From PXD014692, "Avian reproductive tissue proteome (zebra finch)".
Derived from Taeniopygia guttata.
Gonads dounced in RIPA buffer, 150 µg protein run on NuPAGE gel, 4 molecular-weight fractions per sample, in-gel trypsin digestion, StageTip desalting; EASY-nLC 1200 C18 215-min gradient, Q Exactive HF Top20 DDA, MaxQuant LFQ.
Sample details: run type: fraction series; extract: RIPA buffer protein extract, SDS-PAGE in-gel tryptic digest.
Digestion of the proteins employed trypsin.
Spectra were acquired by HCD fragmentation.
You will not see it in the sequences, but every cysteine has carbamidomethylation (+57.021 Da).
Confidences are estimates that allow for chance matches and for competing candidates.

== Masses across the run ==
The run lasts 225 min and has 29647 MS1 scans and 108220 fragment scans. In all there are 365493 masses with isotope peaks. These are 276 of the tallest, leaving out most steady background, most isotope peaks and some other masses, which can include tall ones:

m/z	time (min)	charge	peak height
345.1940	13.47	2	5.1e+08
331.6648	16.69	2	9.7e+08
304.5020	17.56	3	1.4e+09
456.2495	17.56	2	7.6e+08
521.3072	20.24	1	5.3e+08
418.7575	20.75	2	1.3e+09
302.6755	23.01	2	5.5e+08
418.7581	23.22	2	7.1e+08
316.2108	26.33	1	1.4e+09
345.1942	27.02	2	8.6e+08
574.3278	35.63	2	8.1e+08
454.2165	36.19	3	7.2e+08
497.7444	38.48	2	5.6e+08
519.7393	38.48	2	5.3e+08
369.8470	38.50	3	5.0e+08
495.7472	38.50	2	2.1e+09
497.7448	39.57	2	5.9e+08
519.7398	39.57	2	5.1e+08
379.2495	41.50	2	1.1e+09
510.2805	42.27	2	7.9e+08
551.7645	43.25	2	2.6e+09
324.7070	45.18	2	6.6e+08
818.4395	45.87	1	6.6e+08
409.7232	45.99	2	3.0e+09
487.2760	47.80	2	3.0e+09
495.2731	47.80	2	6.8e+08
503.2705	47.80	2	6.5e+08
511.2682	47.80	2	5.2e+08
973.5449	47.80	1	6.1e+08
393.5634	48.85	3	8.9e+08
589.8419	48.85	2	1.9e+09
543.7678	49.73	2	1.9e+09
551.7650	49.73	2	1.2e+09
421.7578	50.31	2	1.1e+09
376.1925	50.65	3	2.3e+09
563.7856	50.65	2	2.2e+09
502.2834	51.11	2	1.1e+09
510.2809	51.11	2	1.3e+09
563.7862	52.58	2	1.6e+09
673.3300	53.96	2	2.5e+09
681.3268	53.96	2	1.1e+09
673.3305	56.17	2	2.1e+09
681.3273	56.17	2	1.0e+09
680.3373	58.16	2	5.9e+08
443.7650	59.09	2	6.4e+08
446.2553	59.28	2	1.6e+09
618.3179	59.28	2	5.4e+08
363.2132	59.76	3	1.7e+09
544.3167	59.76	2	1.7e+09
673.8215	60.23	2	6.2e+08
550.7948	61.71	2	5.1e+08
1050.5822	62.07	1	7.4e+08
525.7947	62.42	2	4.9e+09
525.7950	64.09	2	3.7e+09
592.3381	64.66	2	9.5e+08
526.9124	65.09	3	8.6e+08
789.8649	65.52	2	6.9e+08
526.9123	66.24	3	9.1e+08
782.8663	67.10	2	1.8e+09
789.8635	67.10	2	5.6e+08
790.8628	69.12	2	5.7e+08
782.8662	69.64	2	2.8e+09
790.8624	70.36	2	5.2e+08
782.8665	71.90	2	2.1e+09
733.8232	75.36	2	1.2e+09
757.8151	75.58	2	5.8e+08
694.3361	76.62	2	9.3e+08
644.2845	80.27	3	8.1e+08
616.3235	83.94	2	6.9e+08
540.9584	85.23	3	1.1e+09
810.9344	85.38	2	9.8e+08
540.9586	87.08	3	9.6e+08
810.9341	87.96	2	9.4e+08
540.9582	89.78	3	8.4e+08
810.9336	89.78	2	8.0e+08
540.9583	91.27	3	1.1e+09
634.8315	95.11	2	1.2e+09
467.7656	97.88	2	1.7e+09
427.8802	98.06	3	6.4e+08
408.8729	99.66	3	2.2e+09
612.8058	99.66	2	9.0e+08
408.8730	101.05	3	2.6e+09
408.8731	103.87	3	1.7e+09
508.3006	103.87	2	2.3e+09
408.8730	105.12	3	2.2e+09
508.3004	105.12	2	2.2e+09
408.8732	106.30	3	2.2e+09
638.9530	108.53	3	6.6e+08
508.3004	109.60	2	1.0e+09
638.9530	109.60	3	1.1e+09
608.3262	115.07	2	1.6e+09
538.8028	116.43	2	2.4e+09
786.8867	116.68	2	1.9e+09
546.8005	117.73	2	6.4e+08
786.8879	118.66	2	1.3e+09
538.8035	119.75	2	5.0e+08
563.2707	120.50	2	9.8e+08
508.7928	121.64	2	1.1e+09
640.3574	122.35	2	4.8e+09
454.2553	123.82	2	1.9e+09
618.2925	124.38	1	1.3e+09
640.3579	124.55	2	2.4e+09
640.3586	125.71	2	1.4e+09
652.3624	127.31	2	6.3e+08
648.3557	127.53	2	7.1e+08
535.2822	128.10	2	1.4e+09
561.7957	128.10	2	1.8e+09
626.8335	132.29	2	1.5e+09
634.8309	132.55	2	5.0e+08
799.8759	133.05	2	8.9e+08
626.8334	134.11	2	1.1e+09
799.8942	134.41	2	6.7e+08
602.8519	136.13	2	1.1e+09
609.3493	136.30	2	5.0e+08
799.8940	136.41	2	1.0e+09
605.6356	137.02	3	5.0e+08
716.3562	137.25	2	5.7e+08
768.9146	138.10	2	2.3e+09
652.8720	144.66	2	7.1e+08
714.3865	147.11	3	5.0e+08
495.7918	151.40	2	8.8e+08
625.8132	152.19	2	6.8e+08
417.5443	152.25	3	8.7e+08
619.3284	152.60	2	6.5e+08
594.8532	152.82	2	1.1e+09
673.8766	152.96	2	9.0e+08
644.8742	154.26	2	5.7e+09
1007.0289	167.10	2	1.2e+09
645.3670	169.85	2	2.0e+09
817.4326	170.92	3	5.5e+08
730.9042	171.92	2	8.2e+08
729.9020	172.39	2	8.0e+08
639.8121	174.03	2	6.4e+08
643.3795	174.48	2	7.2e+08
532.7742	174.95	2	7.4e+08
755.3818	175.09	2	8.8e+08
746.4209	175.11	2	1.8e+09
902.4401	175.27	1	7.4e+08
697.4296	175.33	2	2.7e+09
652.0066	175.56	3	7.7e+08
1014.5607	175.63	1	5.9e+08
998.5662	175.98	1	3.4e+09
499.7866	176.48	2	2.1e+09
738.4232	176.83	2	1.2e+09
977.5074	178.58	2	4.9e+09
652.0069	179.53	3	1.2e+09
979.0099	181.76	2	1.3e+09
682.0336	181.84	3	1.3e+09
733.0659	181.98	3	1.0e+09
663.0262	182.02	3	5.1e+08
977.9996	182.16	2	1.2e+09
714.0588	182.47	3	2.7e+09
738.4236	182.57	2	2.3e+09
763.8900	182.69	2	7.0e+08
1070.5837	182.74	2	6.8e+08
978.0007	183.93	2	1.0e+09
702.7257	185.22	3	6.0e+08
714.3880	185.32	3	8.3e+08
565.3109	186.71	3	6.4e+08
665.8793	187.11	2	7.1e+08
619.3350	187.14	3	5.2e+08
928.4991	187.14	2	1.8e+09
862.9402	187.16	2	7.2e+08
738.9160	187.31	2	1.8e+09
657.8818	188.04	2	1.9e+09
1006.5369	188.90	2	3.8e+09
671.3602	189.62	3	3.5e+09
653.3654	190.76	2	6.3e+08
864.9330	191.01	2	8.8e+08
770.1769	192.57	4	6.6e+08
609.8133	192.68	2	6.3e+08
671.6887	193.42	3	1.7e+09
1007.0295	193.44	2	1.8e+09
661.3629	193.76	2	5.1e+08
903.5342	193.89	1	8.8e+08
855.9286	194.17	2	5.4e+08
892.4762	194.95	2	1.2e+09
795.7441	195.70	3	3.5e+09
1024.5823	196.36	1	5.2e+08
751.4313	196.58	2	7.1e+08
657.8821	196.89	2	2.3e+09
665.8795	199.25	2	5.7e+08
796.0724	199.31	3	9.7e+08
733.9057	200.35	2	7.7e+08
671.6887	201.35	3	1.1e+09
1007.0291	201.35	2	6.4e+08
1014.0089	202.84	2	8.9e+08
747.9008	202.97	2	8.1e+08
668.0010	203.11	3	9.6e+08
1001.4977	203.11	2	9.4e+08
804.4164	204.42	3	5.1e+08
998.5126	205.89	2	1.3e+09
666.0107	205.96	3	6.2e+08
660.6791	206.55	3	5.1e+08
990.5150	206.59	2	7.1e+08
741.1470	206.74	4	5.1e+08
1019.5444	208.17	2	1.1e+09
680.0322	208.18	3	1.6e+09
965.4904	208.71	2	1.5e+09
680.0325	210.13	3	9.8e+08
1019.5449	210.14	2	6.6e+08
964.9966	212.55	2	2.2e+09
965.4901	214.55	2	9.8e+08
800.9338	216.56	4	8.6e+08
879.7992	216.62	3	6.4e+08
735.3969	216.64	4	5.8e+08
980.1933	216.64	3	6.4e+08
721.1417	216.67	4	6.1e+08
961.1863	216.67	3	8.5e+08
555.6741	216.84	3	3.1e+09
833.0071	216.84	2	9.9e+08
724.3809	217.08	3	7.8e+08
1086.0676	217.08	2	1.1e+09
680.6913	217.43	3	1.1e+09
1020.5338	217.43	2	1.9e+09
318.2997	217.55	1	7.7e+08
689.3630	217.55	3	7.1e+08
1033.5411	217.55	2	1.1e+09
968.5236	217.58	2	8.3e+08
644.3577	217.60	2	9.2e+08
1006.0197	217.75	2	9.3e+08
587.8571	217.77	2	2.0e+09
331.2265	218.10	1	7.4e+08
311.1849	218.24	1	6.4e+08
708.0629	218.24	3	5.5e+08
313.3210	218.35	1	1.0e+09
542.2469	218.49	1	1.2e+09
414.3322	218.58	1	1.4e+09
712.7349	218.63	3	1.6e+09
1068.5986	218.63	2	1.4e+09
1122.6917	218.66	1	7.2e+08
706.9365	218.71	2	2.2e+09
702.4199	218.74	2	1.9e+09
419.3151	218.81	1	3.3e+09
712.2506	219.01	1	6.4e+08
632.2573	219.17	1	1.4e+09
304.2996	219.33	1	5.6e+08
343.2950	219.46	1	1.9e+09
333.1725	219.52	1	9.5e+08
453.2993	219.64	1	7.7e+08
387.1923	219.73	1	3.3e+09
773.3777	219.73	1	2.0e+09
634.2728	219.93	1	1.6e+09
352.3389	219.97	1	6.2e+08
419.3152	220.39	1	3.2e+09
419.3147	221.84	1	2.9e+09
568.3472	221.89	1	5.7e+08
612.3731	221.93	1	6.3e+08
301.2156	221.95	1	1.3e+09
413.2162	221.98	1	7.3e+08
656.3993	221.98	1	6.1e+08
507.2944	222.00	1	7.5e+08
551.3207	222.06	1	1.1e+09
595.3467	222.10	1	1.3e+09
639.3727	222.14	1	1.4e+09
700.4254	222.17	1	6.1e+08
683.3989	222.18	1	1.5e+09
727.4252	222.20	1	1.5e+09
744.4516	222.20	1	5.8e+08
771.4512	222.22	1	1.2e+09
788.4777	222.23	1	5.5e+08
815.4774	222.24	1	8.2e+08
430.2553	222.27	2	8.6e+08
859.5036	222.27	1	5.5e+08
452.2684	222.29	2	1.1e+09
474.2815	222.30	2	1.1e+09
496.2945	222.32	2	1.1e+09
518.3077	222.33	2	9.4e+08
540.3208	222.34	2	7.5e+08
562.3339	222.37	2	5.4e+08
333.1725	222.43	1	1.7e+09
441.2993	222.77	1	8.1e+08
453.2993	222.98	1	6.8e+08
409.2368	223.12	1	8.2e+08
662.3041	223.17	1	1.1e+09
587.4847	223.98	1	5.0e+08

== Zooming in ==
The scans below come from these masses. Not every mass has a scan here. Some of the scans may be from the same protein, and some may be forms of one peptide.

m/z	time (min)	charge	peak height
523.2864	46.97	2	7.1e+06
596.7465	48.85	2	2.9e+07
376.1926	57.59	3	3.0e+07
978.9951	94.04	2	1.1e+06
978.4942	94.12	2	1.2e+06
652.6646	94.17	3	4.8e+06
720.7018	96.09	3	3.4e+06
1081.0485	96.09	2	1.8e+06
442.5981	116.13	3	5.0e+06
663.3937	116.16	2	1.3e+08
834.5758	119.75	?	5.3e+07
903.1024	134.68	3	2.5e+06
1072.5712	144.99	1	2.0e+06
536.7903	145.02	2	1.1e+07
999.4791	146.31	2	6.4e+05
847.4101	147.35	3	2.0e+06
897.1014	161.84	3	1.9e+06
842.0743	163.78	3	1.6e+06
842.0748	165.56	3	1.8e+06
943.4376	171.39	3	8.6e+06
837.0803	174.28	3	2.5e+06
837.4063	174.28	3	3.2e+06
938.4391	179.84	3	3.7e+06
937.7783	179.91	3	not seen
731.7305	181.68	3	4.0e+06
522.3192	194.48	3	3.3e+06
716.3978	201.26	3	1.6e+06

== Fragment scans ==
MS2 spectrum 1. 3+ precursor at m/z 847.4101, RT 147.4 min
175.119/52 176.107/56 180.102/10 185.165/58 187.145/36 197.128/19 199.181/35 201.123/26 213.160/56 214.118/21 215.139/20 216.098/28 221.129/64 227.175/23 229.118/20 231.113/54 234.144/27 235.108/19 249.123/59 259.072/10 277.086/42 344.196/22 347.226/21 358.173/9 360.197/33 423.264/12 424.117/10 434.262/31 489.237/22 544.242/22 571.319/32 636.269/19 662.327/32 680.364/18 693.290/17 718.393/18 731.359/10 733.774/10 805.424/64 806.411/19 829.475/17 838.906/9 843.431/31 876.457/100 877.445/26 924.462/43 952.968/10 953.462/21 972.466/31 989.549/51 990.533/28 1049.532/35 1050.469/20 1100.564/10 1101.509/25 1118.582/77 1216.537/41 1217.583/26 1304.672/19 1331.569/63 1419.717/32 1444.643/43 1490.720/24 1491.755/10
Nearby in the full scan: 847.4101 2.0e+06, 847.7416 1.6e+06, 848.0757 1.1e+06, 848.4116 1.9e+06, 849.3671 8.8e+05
Assigned peaks: 876.457 [y8] | 1118.582 [y10] | 805.424 [y7] | 185.165 [a2] | 213.160 [b2] | 989.549 [y9] | 924.462 [y17++] | 277.086 [M(+15.99)E internal] | 360.197 [b3] | 1419.717 [y13] | 571.319 [y5] | 434.262 [y4] | 234.144 [y2] | 201.123 [SI internal] | 1490.720 [y14] | 544.242 [PPYAD internal] | 489.237 [b4] | 953.462 [y18++ iso1] | 347.226 [y3] | 229.118 [VE internal] | 1050.469 [b9] | 636.269 [b5] | 235.108 [YA internal] | 1304.672 [y12] | 718.393 [y6] | 693.290 [b6] | 259.072 [M(+15.99)E-H2O internal] | 424.117 [M(+15.99)EM(+15.99) internal] | 952.968 [y18++] | 1100.564 [y10-H2O] | 358.173 [PPY internal]
Proposed sequence: VLM(+15.99)EM(+15.99)GPPYADSVELASFHSISK
Match confidence: 0.99
Lower-ranked matches: none found
Protein: Alanine aminotransferase 1 (LOC121469315, A0A674HH13)

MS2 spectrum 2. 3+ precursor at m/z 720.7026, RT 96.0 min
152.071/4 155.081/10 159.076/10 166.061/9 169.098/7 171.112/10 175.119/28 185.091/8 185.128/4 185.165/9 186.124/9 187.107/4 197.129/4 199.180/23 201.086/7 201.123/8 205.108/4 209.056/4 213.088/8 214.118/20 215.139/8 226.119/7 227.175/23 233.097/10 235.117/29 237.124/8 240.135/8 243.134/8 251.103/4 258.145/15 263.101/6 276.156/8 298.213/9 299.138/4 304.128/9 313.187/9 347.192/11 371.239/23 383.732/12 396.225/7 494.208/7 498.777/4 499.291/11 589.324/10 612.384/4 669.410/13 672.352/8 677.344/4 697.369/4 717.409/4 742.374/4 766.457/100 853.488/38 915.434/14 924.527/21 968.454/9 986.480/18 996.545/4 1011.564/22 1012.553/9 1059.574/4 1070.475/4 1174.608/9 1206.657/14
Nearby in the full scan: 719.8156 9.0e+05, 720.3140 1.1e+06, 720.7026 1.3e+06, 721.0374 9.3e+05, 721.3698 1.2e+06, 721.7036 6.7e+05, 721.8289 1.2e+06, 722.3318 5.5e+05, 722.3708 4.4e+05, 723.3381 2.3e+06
Assigned peaks: 766.457 [y7] | 853.488 [y8] | 175.119 [y1] | 227.175 [b2] | 371.239 [y3] | 199.180 [a2] | 1011.564 [y10] | 924.527 [y9] | 986.480 [b12] | 915.434 [b11] | 669.410 [y6] | 383.732 [y7++] | 171.112 [GL internal] | 159.076 [SA internal] | 155.081 [PG internal] | 1174.608 [y11] | 298.213 [b3] | 968.454 [b12-H2O] | 186.124 [y3++] | 185.091 [SP internal] | 226.119 [QP internal] | 396.225 [PGLQ internal] | 612.384 [y5] | 251.103 [YS internal] | 197.129 [PV internal] | 185.128 [LA internal]
Proposed sequence: LLAACGGGSAGAYSASPGLQPVR
Match confidence: 0.99
Lower-ranked matches: none found
Protein: Alanine aminotransferase 1 (LOC121469315, A0A674HH13)

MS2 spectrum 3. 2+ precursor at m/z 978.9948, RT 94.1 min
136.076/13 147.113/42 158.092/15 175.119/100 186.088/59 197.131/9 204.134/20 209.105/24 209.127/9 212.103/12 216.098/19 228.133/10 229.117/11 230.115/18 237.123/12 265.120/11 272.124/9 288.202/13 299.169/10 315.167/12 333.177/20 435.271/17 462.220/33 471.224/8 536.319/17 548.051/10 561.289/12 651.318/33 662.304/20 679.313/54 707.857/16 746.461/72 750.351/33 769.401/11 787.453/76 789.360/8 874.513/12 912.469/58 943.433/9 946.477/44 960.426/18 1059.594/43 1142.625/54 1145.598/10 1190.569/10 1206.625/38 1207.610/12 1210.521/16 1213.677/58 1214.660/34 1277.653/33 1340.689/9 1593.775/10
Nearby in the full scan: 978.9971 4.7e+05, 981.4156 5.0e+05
Assigned peaks: 175.119 [y1] | 746.461 [y6] | 186.088 [b2] | 1142.625 [y10-CH4SO] | 679.313 [b7] | 1059.594 [y9] | 1206.625 [y10] | 651.318 [a7] | 1277.653 [y11] | 750.351 [b8] | 209.105 [AH internal] | 536.319 [y4] | 435.271 [y3] | 1210.521 [b12] | 707.857 [y12++] | 158.092 [a2] | 288.202 [y2] | 874.513 [y7] | 228.133 [NI internal] | 299.169 [b3] | 471.224 [b5]
Proposed sequence: ANIGDAHAM(+15.99)GQQPITFLR isolated at M+1
Match confidence: 0.99
Lower-ranked matches: none found
Protein: Alanine aminotransferase 1 (LOC121469315, A0A674HH13)

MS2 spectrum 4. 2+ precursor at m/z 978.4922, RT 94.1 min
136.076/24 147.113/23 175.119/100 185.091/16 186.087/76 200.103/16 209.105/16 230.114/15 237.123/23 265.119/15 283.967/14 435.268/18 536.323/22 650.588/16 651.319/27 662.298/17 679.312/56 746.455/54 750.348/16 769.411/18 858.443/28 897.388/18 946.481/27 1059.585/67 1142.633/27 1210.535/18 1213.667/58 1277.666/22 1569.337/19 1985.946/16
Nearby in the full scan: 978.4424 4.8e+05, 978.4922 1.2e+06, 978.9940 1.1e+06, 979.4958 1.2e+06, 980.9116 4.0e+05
Assigned peaks: 175.119 [y1] | 186.087 [b2] | 1059.585 [y9] | 1213.667 [y11-CH4SO] | 679.312 [b7] | 746.455 [y6] | 1142.633 [y10-CH4SO] | 651.319 [a7] | 536.323 [y4] | 1277.666 [y11] | 1210.535 [b12] | 435.268 [y3] | 897.388 [b9] | 662.298 [b7-NH3] | 750.348 [b8] | 209.105 [AH internal]
Proposed sequence: ANIGDAHAM(+15.99)GQQPITFLR
Match confidence: 0.90
Lower-ranked matches: none found
Protein: Alanine aminotransferase 1 (LOC121469315, A0A674HH13)

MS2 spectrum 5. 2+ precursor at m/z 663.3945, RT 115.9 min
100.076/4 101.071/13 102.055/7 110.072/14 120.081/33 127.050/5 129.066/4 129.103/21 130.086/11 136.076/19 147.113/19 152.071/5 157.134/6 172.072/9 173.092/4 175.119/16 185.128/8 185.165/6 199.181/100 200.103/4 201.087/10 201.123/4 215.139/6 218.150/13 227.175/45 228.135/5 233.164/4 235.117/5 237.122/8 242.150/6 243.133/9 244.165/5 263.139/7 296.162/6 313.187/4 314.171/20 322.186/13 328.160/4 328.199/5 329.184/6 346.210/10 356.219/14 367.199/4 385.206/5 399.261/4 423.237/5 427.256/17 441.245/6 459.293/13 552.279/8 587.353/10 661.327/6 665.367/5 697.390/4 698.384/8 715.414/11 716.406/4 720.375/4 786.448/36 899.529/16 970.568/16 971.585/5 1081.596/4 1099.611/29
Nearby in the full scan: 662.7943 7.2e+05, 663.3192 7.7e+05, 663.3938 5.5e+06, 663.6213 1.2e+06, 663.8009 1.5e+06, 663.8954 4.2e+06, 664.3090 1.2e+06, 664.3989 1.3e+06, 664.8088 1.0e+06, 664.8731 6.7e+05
Assigned peaks: 199.181 [a2] | 227.175 [b2] | 786.448 [y7] | 1099.611 [y10] | 129.103 [y1-H2O] | 314.171 [IEA internal] | 147.113 [y1] | 427.256 [b4] | 970.568 [y9] | 899.529 [y8] | 356.219 [b3] | 101.071 [imm Q] | 459.293 [y4] | 218.150 [y2] | 715.414 [y6] | 130.086 [y1-NH3] | 201.087 [EA internal] | 587.353 [y5] | 346.210 [y3] | 243.133 [IE internal] | 698.384 [y6-NH3] | 185.128 [AL internal] | 102.055 [imm E] | 242.150 [QL internal] | 296.162 [IEA-H2O internal] | 329.184 [y3-NH3] | 215.139 [IE-CO internal] | 441.245 [LAQQ internal] | 157.134 [AL-CO internal] | 328.199 [y3-H2O] | 385.206 [EALA internal] | 1081.596 [y10-H2O] | 200.103 [AQ internal] | 328.160 [AQQ internal] | 399.261 [a4] | 173.092 [EA-CO internal] | 313.187 [LAQ internal] | 201.123 [y2-NH3]
Proposed sequence: LIEALAQQLQAK
Match confidence: 0.99
Lower-ranked matches: none found
Protein: Prefoldin subunit 2 (B5FXU6)

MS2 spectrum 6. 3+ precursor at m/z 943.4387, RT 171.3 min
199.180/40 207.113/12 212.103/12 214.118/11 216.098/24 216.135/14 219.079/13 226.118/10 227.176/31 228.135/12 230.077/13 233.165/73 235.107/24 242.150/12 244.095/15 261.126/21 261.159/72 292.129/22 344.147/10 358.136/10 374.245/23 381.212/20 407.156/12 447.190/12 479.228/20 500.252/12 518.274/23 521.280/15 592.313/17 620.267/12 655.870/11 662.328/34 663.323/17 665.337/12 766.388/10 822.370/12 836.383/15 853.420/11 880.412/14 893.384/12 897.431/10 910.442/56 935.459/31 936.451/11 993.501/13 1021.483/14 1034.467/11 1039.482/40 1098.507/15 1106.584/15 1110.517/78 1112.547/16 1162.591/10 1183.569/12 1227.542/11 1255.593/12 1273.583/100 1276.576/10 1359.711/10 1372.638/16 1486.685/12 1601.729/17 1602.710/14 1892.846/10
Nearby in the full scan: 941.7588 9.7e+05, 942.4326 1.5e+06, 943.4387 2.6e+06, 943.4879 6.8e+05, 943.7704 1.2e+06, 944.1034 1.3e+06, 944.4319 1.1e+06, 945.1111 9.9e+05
Assigned peaks: 1273.583 [y11] | 1110.517 [y10] | 233.165 [a2] | 261.159 [b2] | 910.442 [y8] | 1039.482 [y9] | 935.459 [b8] | 235.107 [YA internal] | 216.098 [QD-CO internal] | 374.245 [b3] | 518.274 [y4] | 292.129 [YQ internal] | 261.126 [LM(+15.99) internal] | 381.212 [y3] | 479.228 [FLM(+15.99)A internal] | 1601.729 [y14] | 592.313 [b5] | 1372.638 [y12] | 521.280 [b4] | 1098.507 [b9] | 244.095 [QD internal] | 836.383 [b7] | 1021.483 [y9-H2O] | 219.079 [M(+15.99)A internal] | 230.077 [DN internal] | 1486.685 [y13] | 665.337 [y5] | 407.156 [YQD internal] | 500.252 [y4-H2O] | 1255.593 [y11-H2O] | 447.190 [LM(+15.99)AD internal] | 207.113 [YA-CO internal] | 214.118 [NV internal] | 853.420 [y7] | 1227.542 [y21++] | 1892.846 [y16] | 344.147 [DEV internal] | 358.136 [QDN internal] | 766.388 [y6]
Proposed sequence: LFLM(+15.99)ADEVYQDNVYAEGSTFHSFK isolated at M+1
Match confidence: 0.99
Lower-ranked matches: none found
Protein: Alanine aminotransferase 1 (LOC121469315, A0A674HH13)

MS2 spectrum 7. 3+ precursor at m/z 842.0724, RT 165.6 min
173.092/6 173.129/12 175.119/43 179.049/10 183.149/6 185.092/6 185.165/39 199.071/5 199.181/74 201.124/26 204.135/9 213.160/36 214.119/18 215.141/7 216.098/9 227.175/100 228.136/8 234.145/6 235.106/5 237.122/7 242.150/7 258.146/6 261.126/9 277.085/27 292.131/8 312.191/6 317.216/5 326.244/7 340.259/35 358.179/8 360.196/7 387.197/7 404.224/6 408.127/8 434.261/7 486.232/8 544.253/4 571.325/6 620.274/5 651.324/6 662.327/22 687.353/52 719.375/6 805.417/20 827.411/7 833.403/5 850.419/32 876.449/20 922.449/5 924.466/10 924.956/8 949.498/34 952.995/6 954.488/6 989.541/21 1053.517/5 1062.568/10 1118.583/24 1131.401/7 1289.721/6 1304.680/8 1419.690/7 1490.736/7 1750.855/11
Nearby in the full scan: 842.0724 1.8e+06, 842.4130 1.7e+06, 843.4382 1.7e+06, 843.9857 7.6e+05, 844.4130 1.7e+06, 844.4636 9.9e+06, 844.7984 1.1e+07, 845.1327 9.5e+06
Compared with scan 1, the neutral mass is about 16.01 Da lighter. Shared peaks include that scan's y7, y8, y9, y10, y12, y13, y14 and y17++.
Assigned peaks: 185.165 [a2] | 213.160 [b2] | 1118.583 [y10] | 989.541 [y9] | 805.417 [y7] | 876.449 [y8] | 1750.855 [y16] | 924.466 [y17++] | 408.127 [M(+15.99)EM internal] | 358.179 [PPY internal] | 1304.680 [y12] | 434.261 [y4] | 1419.690 [y13] | 827.411 [y15++] | 1490.736 [y14] | 360.196 [b3] | 234.145 [y2] | 571.325 [y5] | 620.274 [b5]
Proposed sequence: VLM(+15.99)EMGPPYADSVELASFHSISK
Match confidence: 0.75
Lower-ranked matches: VLMEM(+15.99)GPPYADSVELASFHSISK [0.20]
Too few site-determining ions to place the modification firmly.
Protein: Alanine aminotransferase 1 (LOC121469315, A0A674HH13)

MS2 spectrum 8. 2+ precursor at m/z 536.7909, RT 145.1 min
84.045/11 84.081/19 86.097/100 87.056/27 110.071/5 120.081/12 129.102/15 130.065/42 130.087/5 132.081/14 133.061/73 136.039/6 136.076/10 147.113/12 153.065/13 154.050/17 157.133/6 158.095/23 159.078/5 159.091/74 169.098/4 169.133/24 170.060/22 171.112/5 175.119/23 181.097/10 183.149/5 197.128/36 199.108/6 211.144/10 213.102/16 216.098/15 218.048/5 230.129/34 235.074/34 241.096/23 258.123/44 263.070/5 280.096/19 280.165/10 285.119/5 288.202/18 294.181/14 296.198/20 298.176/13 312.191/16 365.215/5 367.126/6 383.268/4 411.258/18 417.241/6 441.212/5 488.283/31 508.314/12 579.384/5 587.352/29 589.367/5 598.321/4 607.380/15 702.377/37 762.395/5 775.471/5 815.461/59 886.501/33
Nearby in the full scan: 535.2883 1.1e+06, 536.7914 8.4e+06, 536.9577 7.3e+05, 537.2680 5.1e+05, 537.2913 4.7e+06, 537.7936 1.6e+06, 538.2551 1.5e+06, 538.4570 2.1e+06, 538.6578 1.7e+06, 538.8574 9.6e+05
Assigned peaks: 86.097 [imm L/I] | 159.091 [imm W] | 815.461 [y7] | 258.123 [b2] | 702.377 [y6] | 230.129 [a2] | 886.501 [y8] | 488.283 [y4] | 587.352 [y5] | 175.119 [y1] | 158.095 [y1-NH3] | 288.202 [y2] | 294.181 [y5++] | 84.045 [imm E-H2O] | 417.241 [y3] | 171.112 [VA internal]
Proposed sequence: WALDVAELR
Match confidence: 0.99
Lower-ranked matches: none found
Protein: Alanine aminotransferase 1 (LOC121469315, A0A674HH13)

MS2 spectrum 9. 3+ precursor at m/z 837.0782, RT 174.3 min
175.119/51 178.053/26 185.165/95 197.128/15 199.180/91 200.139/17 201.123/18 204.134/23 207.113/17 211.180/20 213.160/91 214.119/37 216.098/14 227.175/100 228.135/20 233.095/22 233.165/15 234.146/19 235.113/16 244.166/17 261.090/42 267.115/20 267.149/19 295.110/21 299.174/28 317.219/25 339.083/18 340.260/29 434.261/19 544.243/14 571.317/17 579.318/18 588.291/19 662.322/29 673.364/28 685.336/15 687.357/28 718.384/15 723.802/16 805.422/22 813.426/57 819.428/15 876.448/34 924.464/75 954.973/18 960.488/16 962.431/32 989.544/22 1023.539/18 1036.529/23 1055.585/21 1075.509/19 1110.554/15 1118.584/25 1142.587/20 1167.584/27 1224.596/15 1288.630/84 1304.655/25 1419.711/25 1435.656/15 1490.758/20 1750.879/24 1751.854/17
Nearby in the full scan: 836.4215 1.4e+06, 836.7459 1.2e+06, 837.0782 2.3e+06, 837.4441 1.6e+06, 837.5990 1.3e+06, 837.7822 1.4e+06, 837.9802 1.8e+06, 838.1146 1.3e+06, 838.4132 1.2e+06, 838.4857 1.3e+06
Assigned peaks: 185.165 [a2] | 213.160 [b2] | 924.464 [y17++] | 876.448 [y8] | 1419.711 [y13] | 1118.584 [y10] | 1750.879 [y16] | 989.544 [y9] | 805.422 [y7] | 1490.758 [y14] | 434.261 [y4] | 234.146 [y2] | 571.317 [y5] | 718.384 [y6] | 544.243 [PPYAD internal]
Proposed sequence: VLMEMGPPYADSVELASFHSISK isolated at M+1
Match confidence: 0.99
Lower-ranked matches: none found
Protein: Alanine aminotransferase 1 (LOC121469315, A0A674HH13)

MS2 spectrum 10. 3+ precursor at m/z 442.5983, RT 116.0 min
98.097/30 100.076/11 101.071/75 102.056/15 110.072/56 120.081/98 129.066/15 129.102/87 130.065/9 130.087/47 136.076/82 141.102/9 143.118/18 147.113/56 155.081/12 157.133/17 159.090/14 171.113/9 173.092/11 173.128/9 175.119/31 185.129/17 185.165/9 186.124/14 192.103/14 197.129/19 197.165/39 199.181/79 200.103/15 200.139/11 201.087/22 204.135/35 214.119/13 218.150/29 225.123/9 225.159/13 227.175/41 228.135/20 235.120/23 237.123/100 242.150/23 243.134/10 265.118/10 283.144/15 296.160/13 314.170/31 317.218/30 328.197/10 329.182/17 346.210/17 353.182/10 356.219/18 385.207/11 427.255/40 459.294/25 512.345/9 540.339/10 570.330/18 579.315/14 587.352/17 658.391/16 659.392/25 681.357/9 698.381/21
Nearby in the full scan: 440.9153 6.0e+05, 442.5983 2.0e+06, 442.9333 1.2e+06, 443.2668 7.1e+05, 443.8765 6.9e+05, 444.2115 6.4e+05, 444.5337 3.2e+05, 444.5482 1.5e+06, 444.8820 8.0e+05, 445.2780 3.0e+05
The same neutral mass as scan 5, in a different charge state and at about the same time. The peaks in common include scan 5's b2, b3, b4, y1, y2, y3, y4 and y5.
Assigned peaks: 129.102 [y1-H2O] | 199.181 [a2] | 101.071 [imm Q] | 147.113 [y1] | 130.087 [y1-NH3] | 227.175 [b2] | 427.255 [b4] | 314.170 [IEA internal] | 218.150 [y2] | 459.294 [y4] | 698.381 [y6-NH3] | 570.330 [y5-NH3] | 356.219 [b3] | 329.182 [y3-NH3] | 346.210 [y3] | 587.352 [y5] | 102.056 [imm E] | 296.160 [IEA-H2O internal] | 200.139 [y2-H2O] | 385.207 [EALA internal] | 540.339 [b5] | 328.197 [y3-H2O] | 512.345 [a5]
Proposed sequence: LIEALAQQLQAK
Match confidence: 0.99
Lower-ranked matches: none found
Protein: Prefoldin subunit 2 (B5FXU6)

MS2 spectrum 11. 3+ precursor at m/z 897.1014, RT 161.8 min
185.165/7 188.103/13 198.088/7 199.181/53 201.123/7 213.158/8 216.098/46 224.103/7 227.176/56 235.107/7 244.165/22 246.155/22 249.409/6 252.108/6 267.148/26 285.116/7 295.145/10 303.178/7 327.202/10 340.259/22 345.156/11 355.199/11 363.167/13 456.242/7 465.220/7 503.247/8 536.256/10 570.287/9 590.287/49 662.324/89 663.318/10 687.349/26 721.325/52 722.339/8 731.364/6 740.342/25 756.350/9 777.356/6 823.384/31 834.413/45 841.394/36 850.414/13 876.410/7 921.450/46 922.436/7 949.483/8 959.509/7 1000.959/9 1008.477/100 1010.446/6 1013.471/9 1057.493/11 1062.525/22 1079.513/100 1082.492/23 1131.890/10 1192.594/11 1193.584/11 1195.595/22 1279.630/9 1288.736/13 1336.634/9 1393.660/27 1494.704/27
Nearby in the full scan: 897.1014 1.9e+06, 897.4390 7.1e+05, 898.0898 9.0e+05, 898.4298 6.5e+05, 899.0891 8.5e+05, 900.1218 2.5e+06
Assigned peaks: 1079.513 [y10] | 1008.477 [y9] | 721.325 [y6] | 590.287 [y5] | 216.098 [SQ internal] | 921.450 [y8] | 834.413 [y7] | 841.394 [b8] | 823.384 [b8-H2O] | 1393.660 [y14] | 1494.704 [y15] | 740.342 [b7] | 1082.492 [b11] | 246.155 [y2] | 1195.595 [b12] | 188.103 [y3++] | 355.199 [PSGI internal] | 1192.594 [y11] | 536.256 [b5] | 1336.634 [y13] | 1279.630 [y12] | 722.339 [b7-H2O] | 465.220 [b4] | 201.123 [SL internal] | 876.410 [b19-NH3++] | 198.088 [SQ-H2O internal] | 456.242 [PSGIT internal] | 252.108 [HN internal]
Proposed sequence: NVHNAGFTPSGITGGSLASSLMSQEAR
Match confidence: 0.99
Lower-ranked matches: none found
Protein: Interferon, alpha-inducible protein 6 (IFI6, B5G1Y7)

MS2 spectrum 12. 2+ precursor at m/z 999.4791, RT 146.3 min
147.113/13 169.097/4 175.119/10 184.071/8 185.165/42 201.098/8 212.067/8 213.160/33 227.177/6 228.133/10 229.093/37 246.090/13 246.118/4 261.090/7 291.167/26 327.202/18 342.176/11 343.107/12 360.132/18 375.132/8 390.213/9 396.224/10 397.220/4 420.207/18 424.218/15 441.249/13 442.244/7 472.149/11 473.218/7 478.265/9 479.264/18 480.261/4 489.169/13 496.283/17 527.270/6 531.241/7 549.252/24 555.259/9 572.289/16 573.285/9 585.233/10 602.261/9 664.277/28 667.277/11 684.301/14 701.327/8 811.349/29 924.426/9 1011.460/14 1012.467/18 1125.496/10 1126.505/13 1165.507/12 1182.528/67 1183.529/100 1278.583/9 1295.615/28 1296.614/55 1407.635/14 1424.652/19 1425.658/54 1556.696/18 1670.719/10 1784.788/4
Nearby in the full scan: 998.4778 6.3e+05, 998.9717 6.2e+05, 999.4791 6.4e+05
Assigned peaks: none made
Proposed sequence: unidentified

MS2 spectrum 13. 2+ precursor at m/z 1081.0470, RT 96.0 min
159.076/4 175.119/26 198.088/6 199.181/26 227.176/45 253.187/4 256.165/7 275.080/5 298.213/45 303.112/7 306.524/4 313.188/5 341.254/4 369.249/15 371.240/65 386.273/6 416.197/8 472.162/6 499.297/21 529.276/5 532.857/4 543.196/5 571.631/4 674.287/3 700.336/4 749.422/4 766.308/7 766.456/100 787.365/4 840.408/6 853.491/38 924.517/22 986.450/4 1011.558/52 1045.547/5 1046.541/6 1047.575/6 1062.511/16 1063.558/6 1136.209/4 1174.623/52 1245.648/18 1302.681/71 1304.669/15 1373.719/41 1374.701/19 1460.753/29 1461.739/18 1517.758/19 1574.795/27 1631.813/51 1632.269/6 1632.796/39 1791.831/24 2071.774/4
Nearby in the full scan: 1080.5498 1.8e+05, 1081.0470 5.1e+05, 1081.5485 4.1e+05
Assigned peaks: 766.456 [y7] | 1302.681 [y13] | 371.240 [y3] | 1011.558 [y10] | 1174.623 [y11] | 1631.813 [y18] | 298.213 [b3] | 227.176 [b2] | 1373.719 [y14] | 853.491 [y8] | 1460.753 [y15] | 1574.795 [y17] | 199.181 [a2] | 175.119 [y1] | 1791.831 [y19] | 924.517 [y9] | 499.297 [y4] | 1517.758 [y16] | 1245.648 [y12] | 369.249 [b4] | 416.197 [LAAC internal] | 303.112 [AAC internal] | 256.165 [LAA internal] | 840.408 [b10-H2O] | 529.276 [b5] | 275.080 [CGG internal] | 700.336 [b8] | 749.422 [y7-NH3] | 341.254 [a4] | 159.076 [SA internal] | 787.365 [b9]
Proposed sequence: LLAACGGGSAGAYSASPGLQPVR isolated at M+1
Match confidence: 0.99
Lower-ranked matches: none found
Protein: Alanine aminotransferase 1 (LOC121469315, A0A674HH13)

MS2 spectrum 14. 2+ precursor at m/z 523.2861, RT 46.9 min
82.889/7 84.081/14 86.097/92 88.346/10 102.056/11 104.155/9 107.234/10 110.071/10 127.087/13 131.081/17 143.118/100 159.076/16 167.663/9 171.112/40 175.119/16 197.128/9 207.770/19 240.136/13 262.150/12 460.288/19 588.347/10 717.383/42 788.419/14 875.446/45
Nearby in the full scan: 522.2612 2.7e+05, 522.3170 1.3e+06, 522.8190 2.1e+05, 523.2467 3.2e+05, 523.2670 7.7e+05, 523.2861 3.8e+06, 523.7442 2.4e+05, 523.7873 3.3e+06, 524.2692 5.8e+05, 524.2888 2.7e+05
Assigned peaks: 143.118 [a2] | 86.097 [imm L/I] | 875.446 [y8] | 717.383 [y6] | 171.112 [b2] | 460.288 [y4] | 131.081 [SA-CO internal] | 159.076 [SA internal] | 175.119 [y1] | 788.419 [y7] | 240.136 [b3-H2O] | 262.150 [y2] | 102.056 [imm E] | 588.347 [y5]
Proposed sequence: GLSAEQVVSR
Match confidence: 0.99
Lower-ranked matches: none found
Protein: Prefoldin subunit 2 (B5FXU6)

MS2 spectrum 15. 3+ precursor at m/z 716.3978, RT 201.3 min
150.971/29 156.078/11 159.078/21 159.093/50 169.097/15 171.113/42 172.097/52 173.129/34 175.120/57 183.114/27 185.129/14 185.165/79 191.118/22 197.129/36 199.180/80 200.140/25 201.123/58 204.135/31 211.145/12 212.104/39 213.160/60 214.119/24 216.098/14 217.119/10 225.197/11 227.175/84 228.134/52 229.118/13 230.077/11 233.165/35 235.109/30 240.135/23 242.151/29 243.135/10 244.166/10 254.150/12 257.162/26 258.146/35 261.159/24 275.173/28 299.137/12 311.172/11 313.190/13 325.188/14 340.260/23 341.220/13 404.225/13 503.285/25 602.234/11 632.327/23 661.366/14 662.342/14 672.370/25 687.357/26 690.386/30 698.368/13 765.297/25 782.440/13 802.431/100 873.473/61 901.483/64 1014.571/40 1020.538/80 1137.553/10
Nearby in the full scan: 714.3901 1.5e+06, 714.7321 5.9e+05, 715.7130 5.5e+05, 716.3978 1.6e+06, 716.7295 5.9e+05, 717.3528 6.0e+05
Assigned peaks: 802.431 [y7] | 1020.538 [y9] | 185.165 [a2] | 901.483 [b8] | 873.473 [y8] | 213.160 [b2] | 1014.571 [b9] | 258.146 [y2-NH3] | 690.386 [b6] | 242.151 [AGI internal] | 275.173 [y2] | 257.162 [y2-H2O] | 672.370 [b6-H2O] | 503.285 [y4] | 632.327 [y5] | 325.188 [PNI internal] | 341.220 [LVQ internal] | 299.137 [SPN internal]
Proposed sequence: VLVQYSPNIIFAGIEDIQK
Match confidence: 0.99
Lower-ranked matches: none found
Protein: Integrin subunit alpha 1 (ITGA1, H0YW08)

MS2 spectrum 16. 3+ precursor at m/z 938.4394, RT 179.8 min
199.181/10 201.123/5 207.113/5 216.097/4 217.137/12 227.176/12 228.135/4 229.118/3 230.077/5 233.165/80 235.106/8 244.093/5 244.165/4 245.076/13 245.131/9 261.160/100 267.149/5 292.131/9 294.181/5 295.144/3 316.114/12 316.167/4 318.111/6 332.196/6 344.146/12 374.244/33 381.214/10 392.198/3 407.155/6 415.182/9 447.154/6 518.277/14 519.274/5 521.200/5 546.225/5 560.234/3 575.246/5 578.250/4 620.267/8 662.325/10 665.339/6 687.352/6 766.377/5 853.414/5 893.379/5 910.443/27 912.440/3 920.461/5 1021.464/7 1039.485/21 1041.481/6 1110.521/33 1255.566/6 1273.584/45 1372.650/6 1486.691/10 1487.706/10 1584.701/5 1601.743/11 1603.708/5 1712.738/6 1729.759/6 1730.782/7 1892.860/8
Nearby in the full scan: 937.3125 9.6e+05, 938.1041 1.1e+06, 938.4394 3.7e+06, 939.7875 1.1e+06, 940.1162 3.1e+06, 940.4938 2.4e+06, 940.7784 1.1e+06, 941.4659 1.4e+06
Assigned peaks: 261.160 [b2] | 233.165 [a2] | 1273.584 [y11] | 1110.521 [y10] | 374.244 [b3] | 910.443 [y8] | 1039.485 [y9] | 518.277 [y4] | 245.076 [DE internal] | 316.114 [ADE internal] | 217.137 [LM-CO internal] | 344.146 [DEV internal] | 1601.743 [y14] | 381.214 [y3] | 1487.706 [y13 iso1] | 1486.691 [y13] | 292.131 [YQ internal] | 415.182 [ADEV internal] | 245.131 [LM internal] | 235.106 [YA internal] | 1892.860 [y16] | 1021.464 [y9-H2O] | 665.339 [y5] | 318.111 [MAD internal] | 407.155 [YQD internal] | 1372.650 [y12] | 447.154 [MADE internal] | 1712.738 [y15-NH3] | 1255.566 [y11-H2O] | 1729.759 [y15] | 244.093 [QD internal] | 294.181 [y2] | 853.414 [y7] | 521.200 [YQDN internal] | 766.377 [y6] | 201.123 [EV-CO internal] | 230.077 [DN internal] | 207.113 [YA-CO internal] | 1584.701 [y14-NH3] | 316.167 [LMA internal] | 216.097 [QD-CO internal] | 392.198 [FLM internal] | 229.118 [EV internal]
Proposed sequence: LFLMADEVYQDNVYAEGSTFHSFK isolated at M+2
Match confidence: 0.99
Lower-ranked matches: none found
Protein: Alanine aminotransferase 1 (LOC121469315, A0A674HH13)

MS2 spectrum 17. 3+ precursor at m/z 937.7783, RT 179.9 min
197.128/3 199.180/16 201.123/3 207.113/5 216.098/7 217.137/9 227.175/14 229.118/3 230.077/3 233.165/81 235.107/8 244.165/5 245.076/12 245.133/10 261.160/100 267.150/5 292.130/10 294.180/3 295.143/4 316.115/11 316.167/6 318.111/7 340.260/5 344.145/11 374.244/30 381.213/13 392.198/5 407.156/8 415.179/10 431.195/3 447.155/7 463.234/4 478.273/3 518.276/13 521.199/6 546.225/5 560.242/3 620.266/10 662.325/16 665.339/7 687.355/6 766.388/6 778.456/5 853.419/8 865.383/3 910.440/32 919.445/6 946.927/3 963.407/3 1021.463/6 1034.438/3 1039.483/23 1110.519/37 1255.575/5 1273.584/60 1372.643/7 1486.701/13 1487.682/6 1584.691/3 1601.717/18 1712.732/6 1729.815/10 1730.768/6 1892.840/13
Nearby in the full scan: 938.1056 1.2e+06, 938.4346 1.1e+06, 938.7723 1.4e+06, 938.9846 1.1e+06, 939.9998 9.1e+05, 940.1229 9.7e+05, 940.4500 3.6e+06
Assigned peaks: 261.160 [b2] | 233.165 [a2] | 1273.584 [y11] | 1110.519 [y10] | 910.440 [y8] | 374.244 [b3] | 1039.483 [y9] | 1601.717 [y14] | 381.213 [y3] | 1892.840 [y16] | 518.276 [y4] | 1486.701 [y13] | 245.076 [DE internal] | 316.115 [ADE internal] | 344.145 [DEV internal] | 245.133 [LM internal] | 415.179 [ADEV internal] | 292.130 [YQ internal] | 217.137 [LM-CO internal] | 853.419 [y7] | 407.156 [YQD internal] | 235.107 [YA internal] | 318.111 [MAD internal] | 665.339 [y5] | 447.155 [MADE internal] | 1372.643 [y12] | 316.167 [LMA internal] | 766.388 [y6] | 1021.463 [y9-H2O] | 521.199 [YQDN internal] | 392.198 [FLM internal] | 207.113 [YA-CO internal] | 1255.575 [y11-H2O] | 463.234 [FLMA internal] | 294.180 [y2] | 201.123 [EV-CO internal] | 431.195 [LMAD internal] | 229.118 [EV internal] | 1584.691 [y14-NH3] | 946.927 [y16++] | 230.077 [DN internal]
Proposed sequence: LFLMADEVYQDNVYAEGSTFHSFK
Match confidence: 0.90
Lower-ranked matches: none found
Protein: Alanine aminotransferase 1 (LOC121469315, A0A674HH13)

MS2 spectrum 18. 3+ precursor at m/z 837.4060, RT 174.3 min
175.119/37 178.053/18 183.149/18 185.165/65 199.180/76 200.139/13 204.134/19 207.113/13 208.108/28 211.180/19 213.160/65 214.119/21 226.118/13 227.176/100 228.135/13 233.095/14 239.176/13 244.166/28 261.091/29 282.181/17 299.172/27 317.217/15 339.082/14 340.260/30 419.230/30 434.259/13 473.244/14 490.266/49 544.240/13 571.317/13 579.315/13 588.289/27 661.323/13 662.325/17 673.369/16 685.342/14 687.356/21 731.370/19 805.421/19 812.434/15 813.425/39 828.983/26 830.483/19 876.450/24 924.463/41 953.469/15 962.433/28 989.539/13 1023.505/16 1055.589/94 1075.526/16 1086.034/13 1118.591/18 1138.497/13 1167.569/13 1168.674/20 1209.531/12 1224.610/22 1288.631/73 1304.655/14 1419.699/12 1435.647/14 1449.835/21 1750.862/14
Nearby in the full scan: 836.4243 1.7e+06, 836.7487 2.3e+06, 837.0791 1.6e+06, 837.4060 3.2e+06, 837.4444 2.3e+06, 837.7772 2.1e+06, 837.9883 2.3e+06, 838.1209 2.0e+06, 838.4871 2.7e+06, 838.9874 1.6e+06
Assigned peaks: 213.160 [b2] | 185.165 [a2] | 924.463 [y17++] | 876.450 [y8] | 805.421 [y7] | 1118.591 [y10] | 473.244 [b4] | 1750.862 [y16] | 989.539 [y9] | 571.317 [y5] | 434.259 [y4] | 1419.699 [y13]
Proposed sequence: VLMEMGPPYADSVELASFHSISK isolated at M+2
Match confidence: 0.99
Lower-ranked matches: none found
Protein: Alanine aminotransferase 1 (LOC121469315, A0A674HH13)

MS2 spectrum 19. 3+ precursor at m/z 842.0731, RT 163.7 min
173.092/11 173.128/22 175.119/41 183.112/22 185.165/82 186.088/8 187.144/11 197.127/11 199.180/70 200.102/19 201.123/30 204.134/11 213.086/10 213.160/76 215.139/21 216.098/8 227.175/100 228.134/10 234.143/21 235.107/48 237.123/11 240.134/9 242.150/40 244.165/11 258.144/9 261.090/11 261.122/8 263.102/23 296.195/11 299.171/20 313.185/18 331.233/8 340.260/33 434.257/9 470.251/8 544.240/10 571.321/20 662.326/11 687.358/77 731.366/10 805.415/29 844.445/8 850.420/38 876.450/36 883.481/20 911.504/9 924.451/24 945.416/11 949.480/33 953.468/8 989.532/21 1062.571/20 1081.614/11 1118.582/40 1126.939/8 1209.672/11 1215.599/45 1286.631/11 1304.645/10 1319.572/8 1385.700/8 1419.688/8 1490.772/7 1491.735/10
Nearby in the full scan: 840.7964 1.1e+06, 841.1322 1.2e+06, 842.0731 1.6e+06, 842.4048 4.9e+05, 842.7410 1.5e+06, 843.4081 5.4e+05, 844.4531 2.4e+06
Compared with scan 1, the neutral mass is about 16.01 Da lighter. The peaks in common include scan 1's y4, y5, y7, y8, y9, y10, y13 and y17++.
Assigned peaks: 185.165 [a2] | 213.160 [b2] | 1118.582 [y10] | 876.450 [y8] | 805.415 [y7] | 924.451 [y17++] | 234.143 [y2] | 989.532 [y9] | 571.321 [y5] | 544.240 [PPYAD internal] | 434.257 [y4] | 1419.688 [y13] | 1490.772 [y14]
Proposed sequence: VLMEM(+15.99)GPPYADSVELASFHSISK
Match confidence: 0.70
Lower-ranked matches: VLM(+15.99)EMGPPYADSVELASFHSISK [0.25]
Too few site-determining ions to place the modification firmly.
Protein: Alanine aminotransferase 1 (LOC121469315, A0A674HH13)

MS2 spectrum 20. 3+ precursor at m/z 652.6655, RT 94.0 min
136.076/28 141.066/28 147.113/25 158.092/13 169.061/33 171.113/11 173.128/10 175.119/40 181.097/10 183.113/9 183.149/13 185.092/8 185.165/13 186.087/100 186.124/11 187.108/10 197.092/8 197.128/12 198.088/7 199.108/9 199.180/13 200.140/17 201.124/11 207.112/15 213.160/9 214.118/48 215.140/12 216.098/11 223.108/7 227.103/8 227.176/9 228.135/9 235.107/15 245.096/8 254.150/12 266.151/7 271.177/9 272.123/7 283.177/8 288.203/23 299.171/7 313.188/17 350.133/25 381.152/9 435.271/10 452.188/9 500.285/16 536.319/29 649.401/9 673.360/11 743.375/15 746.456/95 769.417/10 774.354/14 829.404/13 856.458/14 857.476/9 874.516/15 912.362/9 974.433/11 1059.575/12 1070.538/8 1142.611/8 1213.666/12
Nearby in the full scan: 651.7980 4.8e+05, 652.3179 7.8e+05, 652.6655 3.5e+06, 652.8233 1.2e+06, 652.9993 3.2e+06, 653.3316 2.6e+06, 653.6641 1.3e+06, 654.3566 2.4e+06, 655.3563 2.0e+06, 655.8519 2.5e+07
The same neutral mass as scan 4, at another charge and at about the same time. The peaks in common include that scan's b2, y1, y3, y4 and y6.
Assigned peaks: 186.087 [b2] | 746.456 [y6] | 175.119 [y1] | 169.061 [b2-NH3] | 536.319 [y4] | 288.203 [y2] | 200.140 [NI-CO internal] | 874.516 [y7] | 158.092 [a2] | 829.404 [y15++] | 197.128 [IT-H2O internal] | 215.140 [IT internal] | 1213.666 [y11-CH4SO] | 171.113 [IG internal] | 435.271 [y3] | 228.135 [NI internal] | 271.177 [a3] | 381.152 [GDAH internal] | 649.401 [y5] | 299.171 [b3]
Proposed sequence: ANIGDAHAM(+15.99)GQQPITFLR
Match confidence: 0.99
Lower-ranked matches: none found
Protein: Alanine aminotransferase 1 (LOC121469315, A0A674HH13)

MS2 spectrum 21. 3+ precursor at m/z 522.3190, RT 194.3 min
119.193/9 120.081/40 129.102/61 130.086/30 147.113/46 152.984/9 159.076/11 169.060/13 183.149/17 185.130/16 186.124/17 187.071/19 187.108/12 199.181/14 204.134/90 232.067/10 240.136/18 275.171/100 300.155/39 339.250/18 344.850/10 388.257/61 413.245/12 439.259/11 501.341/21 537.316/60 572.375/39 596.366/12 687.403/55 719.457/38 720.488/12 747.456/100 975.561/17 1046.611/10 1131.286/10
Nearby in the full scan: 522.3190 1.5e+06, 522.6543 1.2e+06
Assigned peaks: 275.171 [y3] | 747.456 [b7-H2O] | 204.134 [y2] | 388.257 [y4] | 129.102 [y1-H2O] | 537.316 [b5-H2O] | 687.403 [y7] | 147.113 [y1] | 300.155 [LDA internal] | 572.375 [y6] | 130.086 [y1-NH3] | 501.341 [y5] | 187.071 [b2] | 186.124 [y2-H2O] | 975.561 [b9-H2O] | 185.130 [AL internal] | 169.060 [b2-H2O] | 187.108 [y2-NH3] | 159.076 [a2] | 439.259 [PLLD internal] | 1046.611 [b10-H2O]
Proposed sequence: EGVLRPLLDALLAGK
Match confidence: 0.99
Lower-ranked matches: none found
Protein: Microtubule associated protein 1S (A0A674HD62)

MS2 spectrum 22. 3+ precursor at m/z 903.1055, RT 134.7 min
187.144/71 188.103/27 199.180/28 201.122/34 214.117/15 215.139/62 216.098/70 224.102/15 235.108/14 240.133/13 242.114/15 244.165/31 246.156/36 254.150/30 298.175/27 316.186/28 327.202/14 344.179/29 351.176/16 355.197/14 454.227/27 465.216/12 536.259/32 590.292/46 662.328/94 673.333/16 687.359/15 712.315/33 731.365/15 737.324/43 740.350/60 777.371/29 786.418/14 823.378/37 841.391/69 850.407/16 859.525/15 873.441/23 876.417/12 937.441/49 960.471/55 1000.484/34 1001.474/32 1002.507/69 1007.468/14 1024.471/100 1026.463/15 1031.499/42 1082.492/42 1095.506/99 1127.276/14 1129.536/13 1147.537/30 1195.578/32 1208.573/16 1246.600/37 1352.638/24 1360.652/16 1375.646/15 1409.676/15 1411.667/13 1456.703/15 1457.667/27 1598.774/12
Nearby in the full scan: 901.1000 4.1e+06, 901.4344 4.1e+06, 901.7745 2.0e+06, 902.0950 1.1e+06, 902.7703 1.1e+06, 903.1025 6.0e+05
Assigned peaks: 1024.471 [y9] | 1095.506 [y10] | 187.144 [IT-CO internal] | 216.098 [SQ internal] | 841.391 [b8] | 215.139 [IT internal] | 740.350 [b7] | 960.471 [y9-CH4SO] | 937.441 [y8] | 590.292 [y5] | 737.324 [y6] | 1082.492 [b11] | 823.378 [b8-H2O] | 1246.600 [y25++] | 246.156 [y2] | 201.122 [SL internal] | 536.259 [b5] | 1195.578 [b12] | 188.103 [y3++] | 1352.638 [y13] | 873.441 [y8-CH4SO] | 1208.573 [y11] | 850.407 [y7] | 351.176 [b3] | 214.117 [b2] | 224.102 [PSG-H2O internal] | 242.114 [PSG internal] | 1409.676 [y14] | 1007.468 [b10-H2O] | 355.197 [PSGI internal] | 876.417 [b19-NH3++] | 465.216 [b4]
Proposed sequence: NVHNAGFTPSGITGGSLASSLM(+15.99)SQEAR isolated at M+2
Match confidence: 0.99
Lower-ranked matches: none found
Protein: Interferon, alpha-inducible protein 6 (IFI6, B5G1Y7)

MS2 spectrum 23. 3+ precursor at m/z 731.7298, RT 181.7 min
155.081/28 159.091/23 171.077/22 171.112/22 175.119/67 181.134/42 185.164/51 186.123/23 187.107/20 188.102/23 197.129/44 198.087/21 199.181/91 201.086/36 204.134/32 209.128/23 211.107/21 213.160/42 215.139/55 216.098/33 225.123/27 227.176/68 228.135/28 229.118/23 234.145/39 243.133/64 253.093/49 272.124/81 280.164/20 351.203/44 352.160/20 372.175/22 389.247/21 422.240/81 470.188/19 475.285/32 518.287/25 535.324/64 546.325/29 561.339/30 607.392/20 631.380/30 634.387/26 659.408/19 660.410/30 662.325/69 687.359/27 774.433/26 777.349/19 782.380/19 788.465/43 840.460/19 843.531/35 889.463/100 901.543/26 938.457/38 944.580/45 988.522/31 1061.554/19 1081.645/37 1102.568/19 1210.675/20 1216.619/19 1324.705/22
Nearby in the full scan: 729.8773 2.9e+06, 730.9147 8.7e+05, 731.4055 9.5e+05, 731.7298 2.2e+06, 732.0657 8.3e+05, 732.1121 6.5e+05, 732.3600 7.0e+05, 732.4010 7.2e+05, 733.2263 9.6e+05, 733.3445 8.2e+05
Assigned peaks: 272.124 [b3] | 175.119 [y1] | 944.580 [y8] | 1081.645 [y9] | 843.531 [y7] | 631.380 [y5] | 518.287 [y4] | 186.123 [y3-H2O++] | 1324.705 [y11] | 389.247 [y3] | 1210.675 [y10] | 840.460 [y14++] | 1061.554 [y18++]
Proposed sequence: AAELELELNEHTLVIETLR
Match confidence: 0.98
Lower-ranked matches: none found
Protein: Prefoldin subunit 2 (B5FXU6)

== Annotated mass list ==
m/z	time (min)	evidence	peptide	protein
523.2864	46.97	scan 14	GLSAEQVVSR	Prefoldin subunit 2 (B5FXU6)
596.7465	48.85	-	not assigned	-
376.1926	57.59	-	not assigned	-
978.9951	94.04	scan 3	ANIGDAHAM(+15.99)GQQPITFLR isolated at M+1	Alanine aminotransferase 1 (A0A674HH13)
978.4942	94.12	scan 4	ANIGDAHAM(+15.99)GQQPITFLR	Alanine aminotransferase 1 (A0A674HH13)
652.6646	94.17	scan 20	ANIGDAHAM(+15.99)GQQPITFLR	Alanine aminotransferase 1 (A0A674HH13)
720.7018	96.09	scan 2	LLAACGGGSAGAYSASPGLQPVR	Alanine aminotransferase 1 (A0A674HH13)
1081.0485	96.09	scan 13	LLAACGGGSAGAYSASPGLQPVR isolated at M+1	Alanine aminotransferase 1 (A0A674HH13)
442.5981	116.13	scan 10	LIEALAQQLQAK	Prefoldin subunit 2 (B5FXU6)
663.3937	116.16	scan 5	LIEALAQQLQAK	Prefoldin subunit 2 (B5FXU6)
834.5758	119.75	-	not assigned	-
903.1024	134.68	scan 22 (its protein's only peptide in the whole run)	NVHNAGFTPSGITGGSLASSLM(+15.99)SQEAR isolated at M+2	IFI6 (rests on one peptide)
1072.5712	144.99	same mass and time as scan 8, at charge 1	WALDVAELR	Alanine aminotransferase 1 (A0A674HH13)
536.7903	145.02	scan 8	WALDVAELR	Alanine aminotransferase 1 (A0A674HH13)
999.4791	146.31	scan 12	not assigned	-
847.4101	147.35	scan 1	VLM(+15.99)EM(+15.99)GPPYADSVELASFHSISK	Alanine aminotransferase 1 (A0A674HH13)
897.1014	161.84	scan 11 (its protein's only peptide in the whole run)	NVHNAGFTPSGITGGSLASSLMSQEAR	IFI6 (rests on one peptide)
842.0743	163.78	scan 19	VLMEM(+15.99)GPPYADSVELASFHSISK (site uncertain)	Alanine aminotransferase 1 (A0A674HH13)
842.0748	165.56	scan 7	VLM(+15.99)EMGPPYADSVELASFHSISK (site uncertain)	Alanine aminotransferase 1 (A0A674HH13)
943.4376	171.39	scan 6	LFLM(+15.99)ADEVYQDNVYAEGSTFHSFK isolated at M+1	Alanine aminotransferase 1 (A0A674HH13)
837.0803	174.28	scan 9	VLMEMGPPYADSVELASFHSISK isolated at M+1	Alanine aminotransferase 1 (A0A674HH13)
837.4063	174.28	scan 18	VLMEMGPPYADSVELASFHSISK isolated at M+2	Alanine aminotransferase 1 (A0A674HH13)
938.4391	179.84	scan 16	LFLMADEVYQDNVYAEGSTFHSFK isolated at M+2	Alanine aminotransferase 1 (A0A674HH13)
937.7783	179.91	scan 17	LFLMADEVYQDNVYAEGSTFHSFK	Alanine aminotransferase 1 (A0A674HH13)
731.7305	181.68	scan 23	AAELELELNEHTLVIETLR	Prefoldin subunit 2 (B5FXU6)
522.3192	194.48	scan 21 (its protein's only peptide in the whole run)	EGVLRPLLDALLAGK	Microtubule associated protein 1S (A0A674HD62) (rests on one peptide)
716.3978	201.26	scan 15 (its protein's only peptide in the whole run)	VLVQYSPNIIFAGIEDIQK	ITGA1 (rests on one peptide)

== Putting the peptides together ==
- Scans 1, 2, 3, 4, 6, 7, 8, 9, 13, 16, 17, 18, 19 and 20: 5 peptides of Alanine aminotransferase 1 (LOC121469315, A0A674HH13). These scans cover residues 63-80, 108-130, 211-219, 264-287 and 289-311 of its 493 residues.
- Scans 5, 10, 14 and 23: 3 peptides of Prefoldin subunit 2 (B5FXU6). These scans cover residues 16-25, 40-58 and 96-107 of its 179 residues.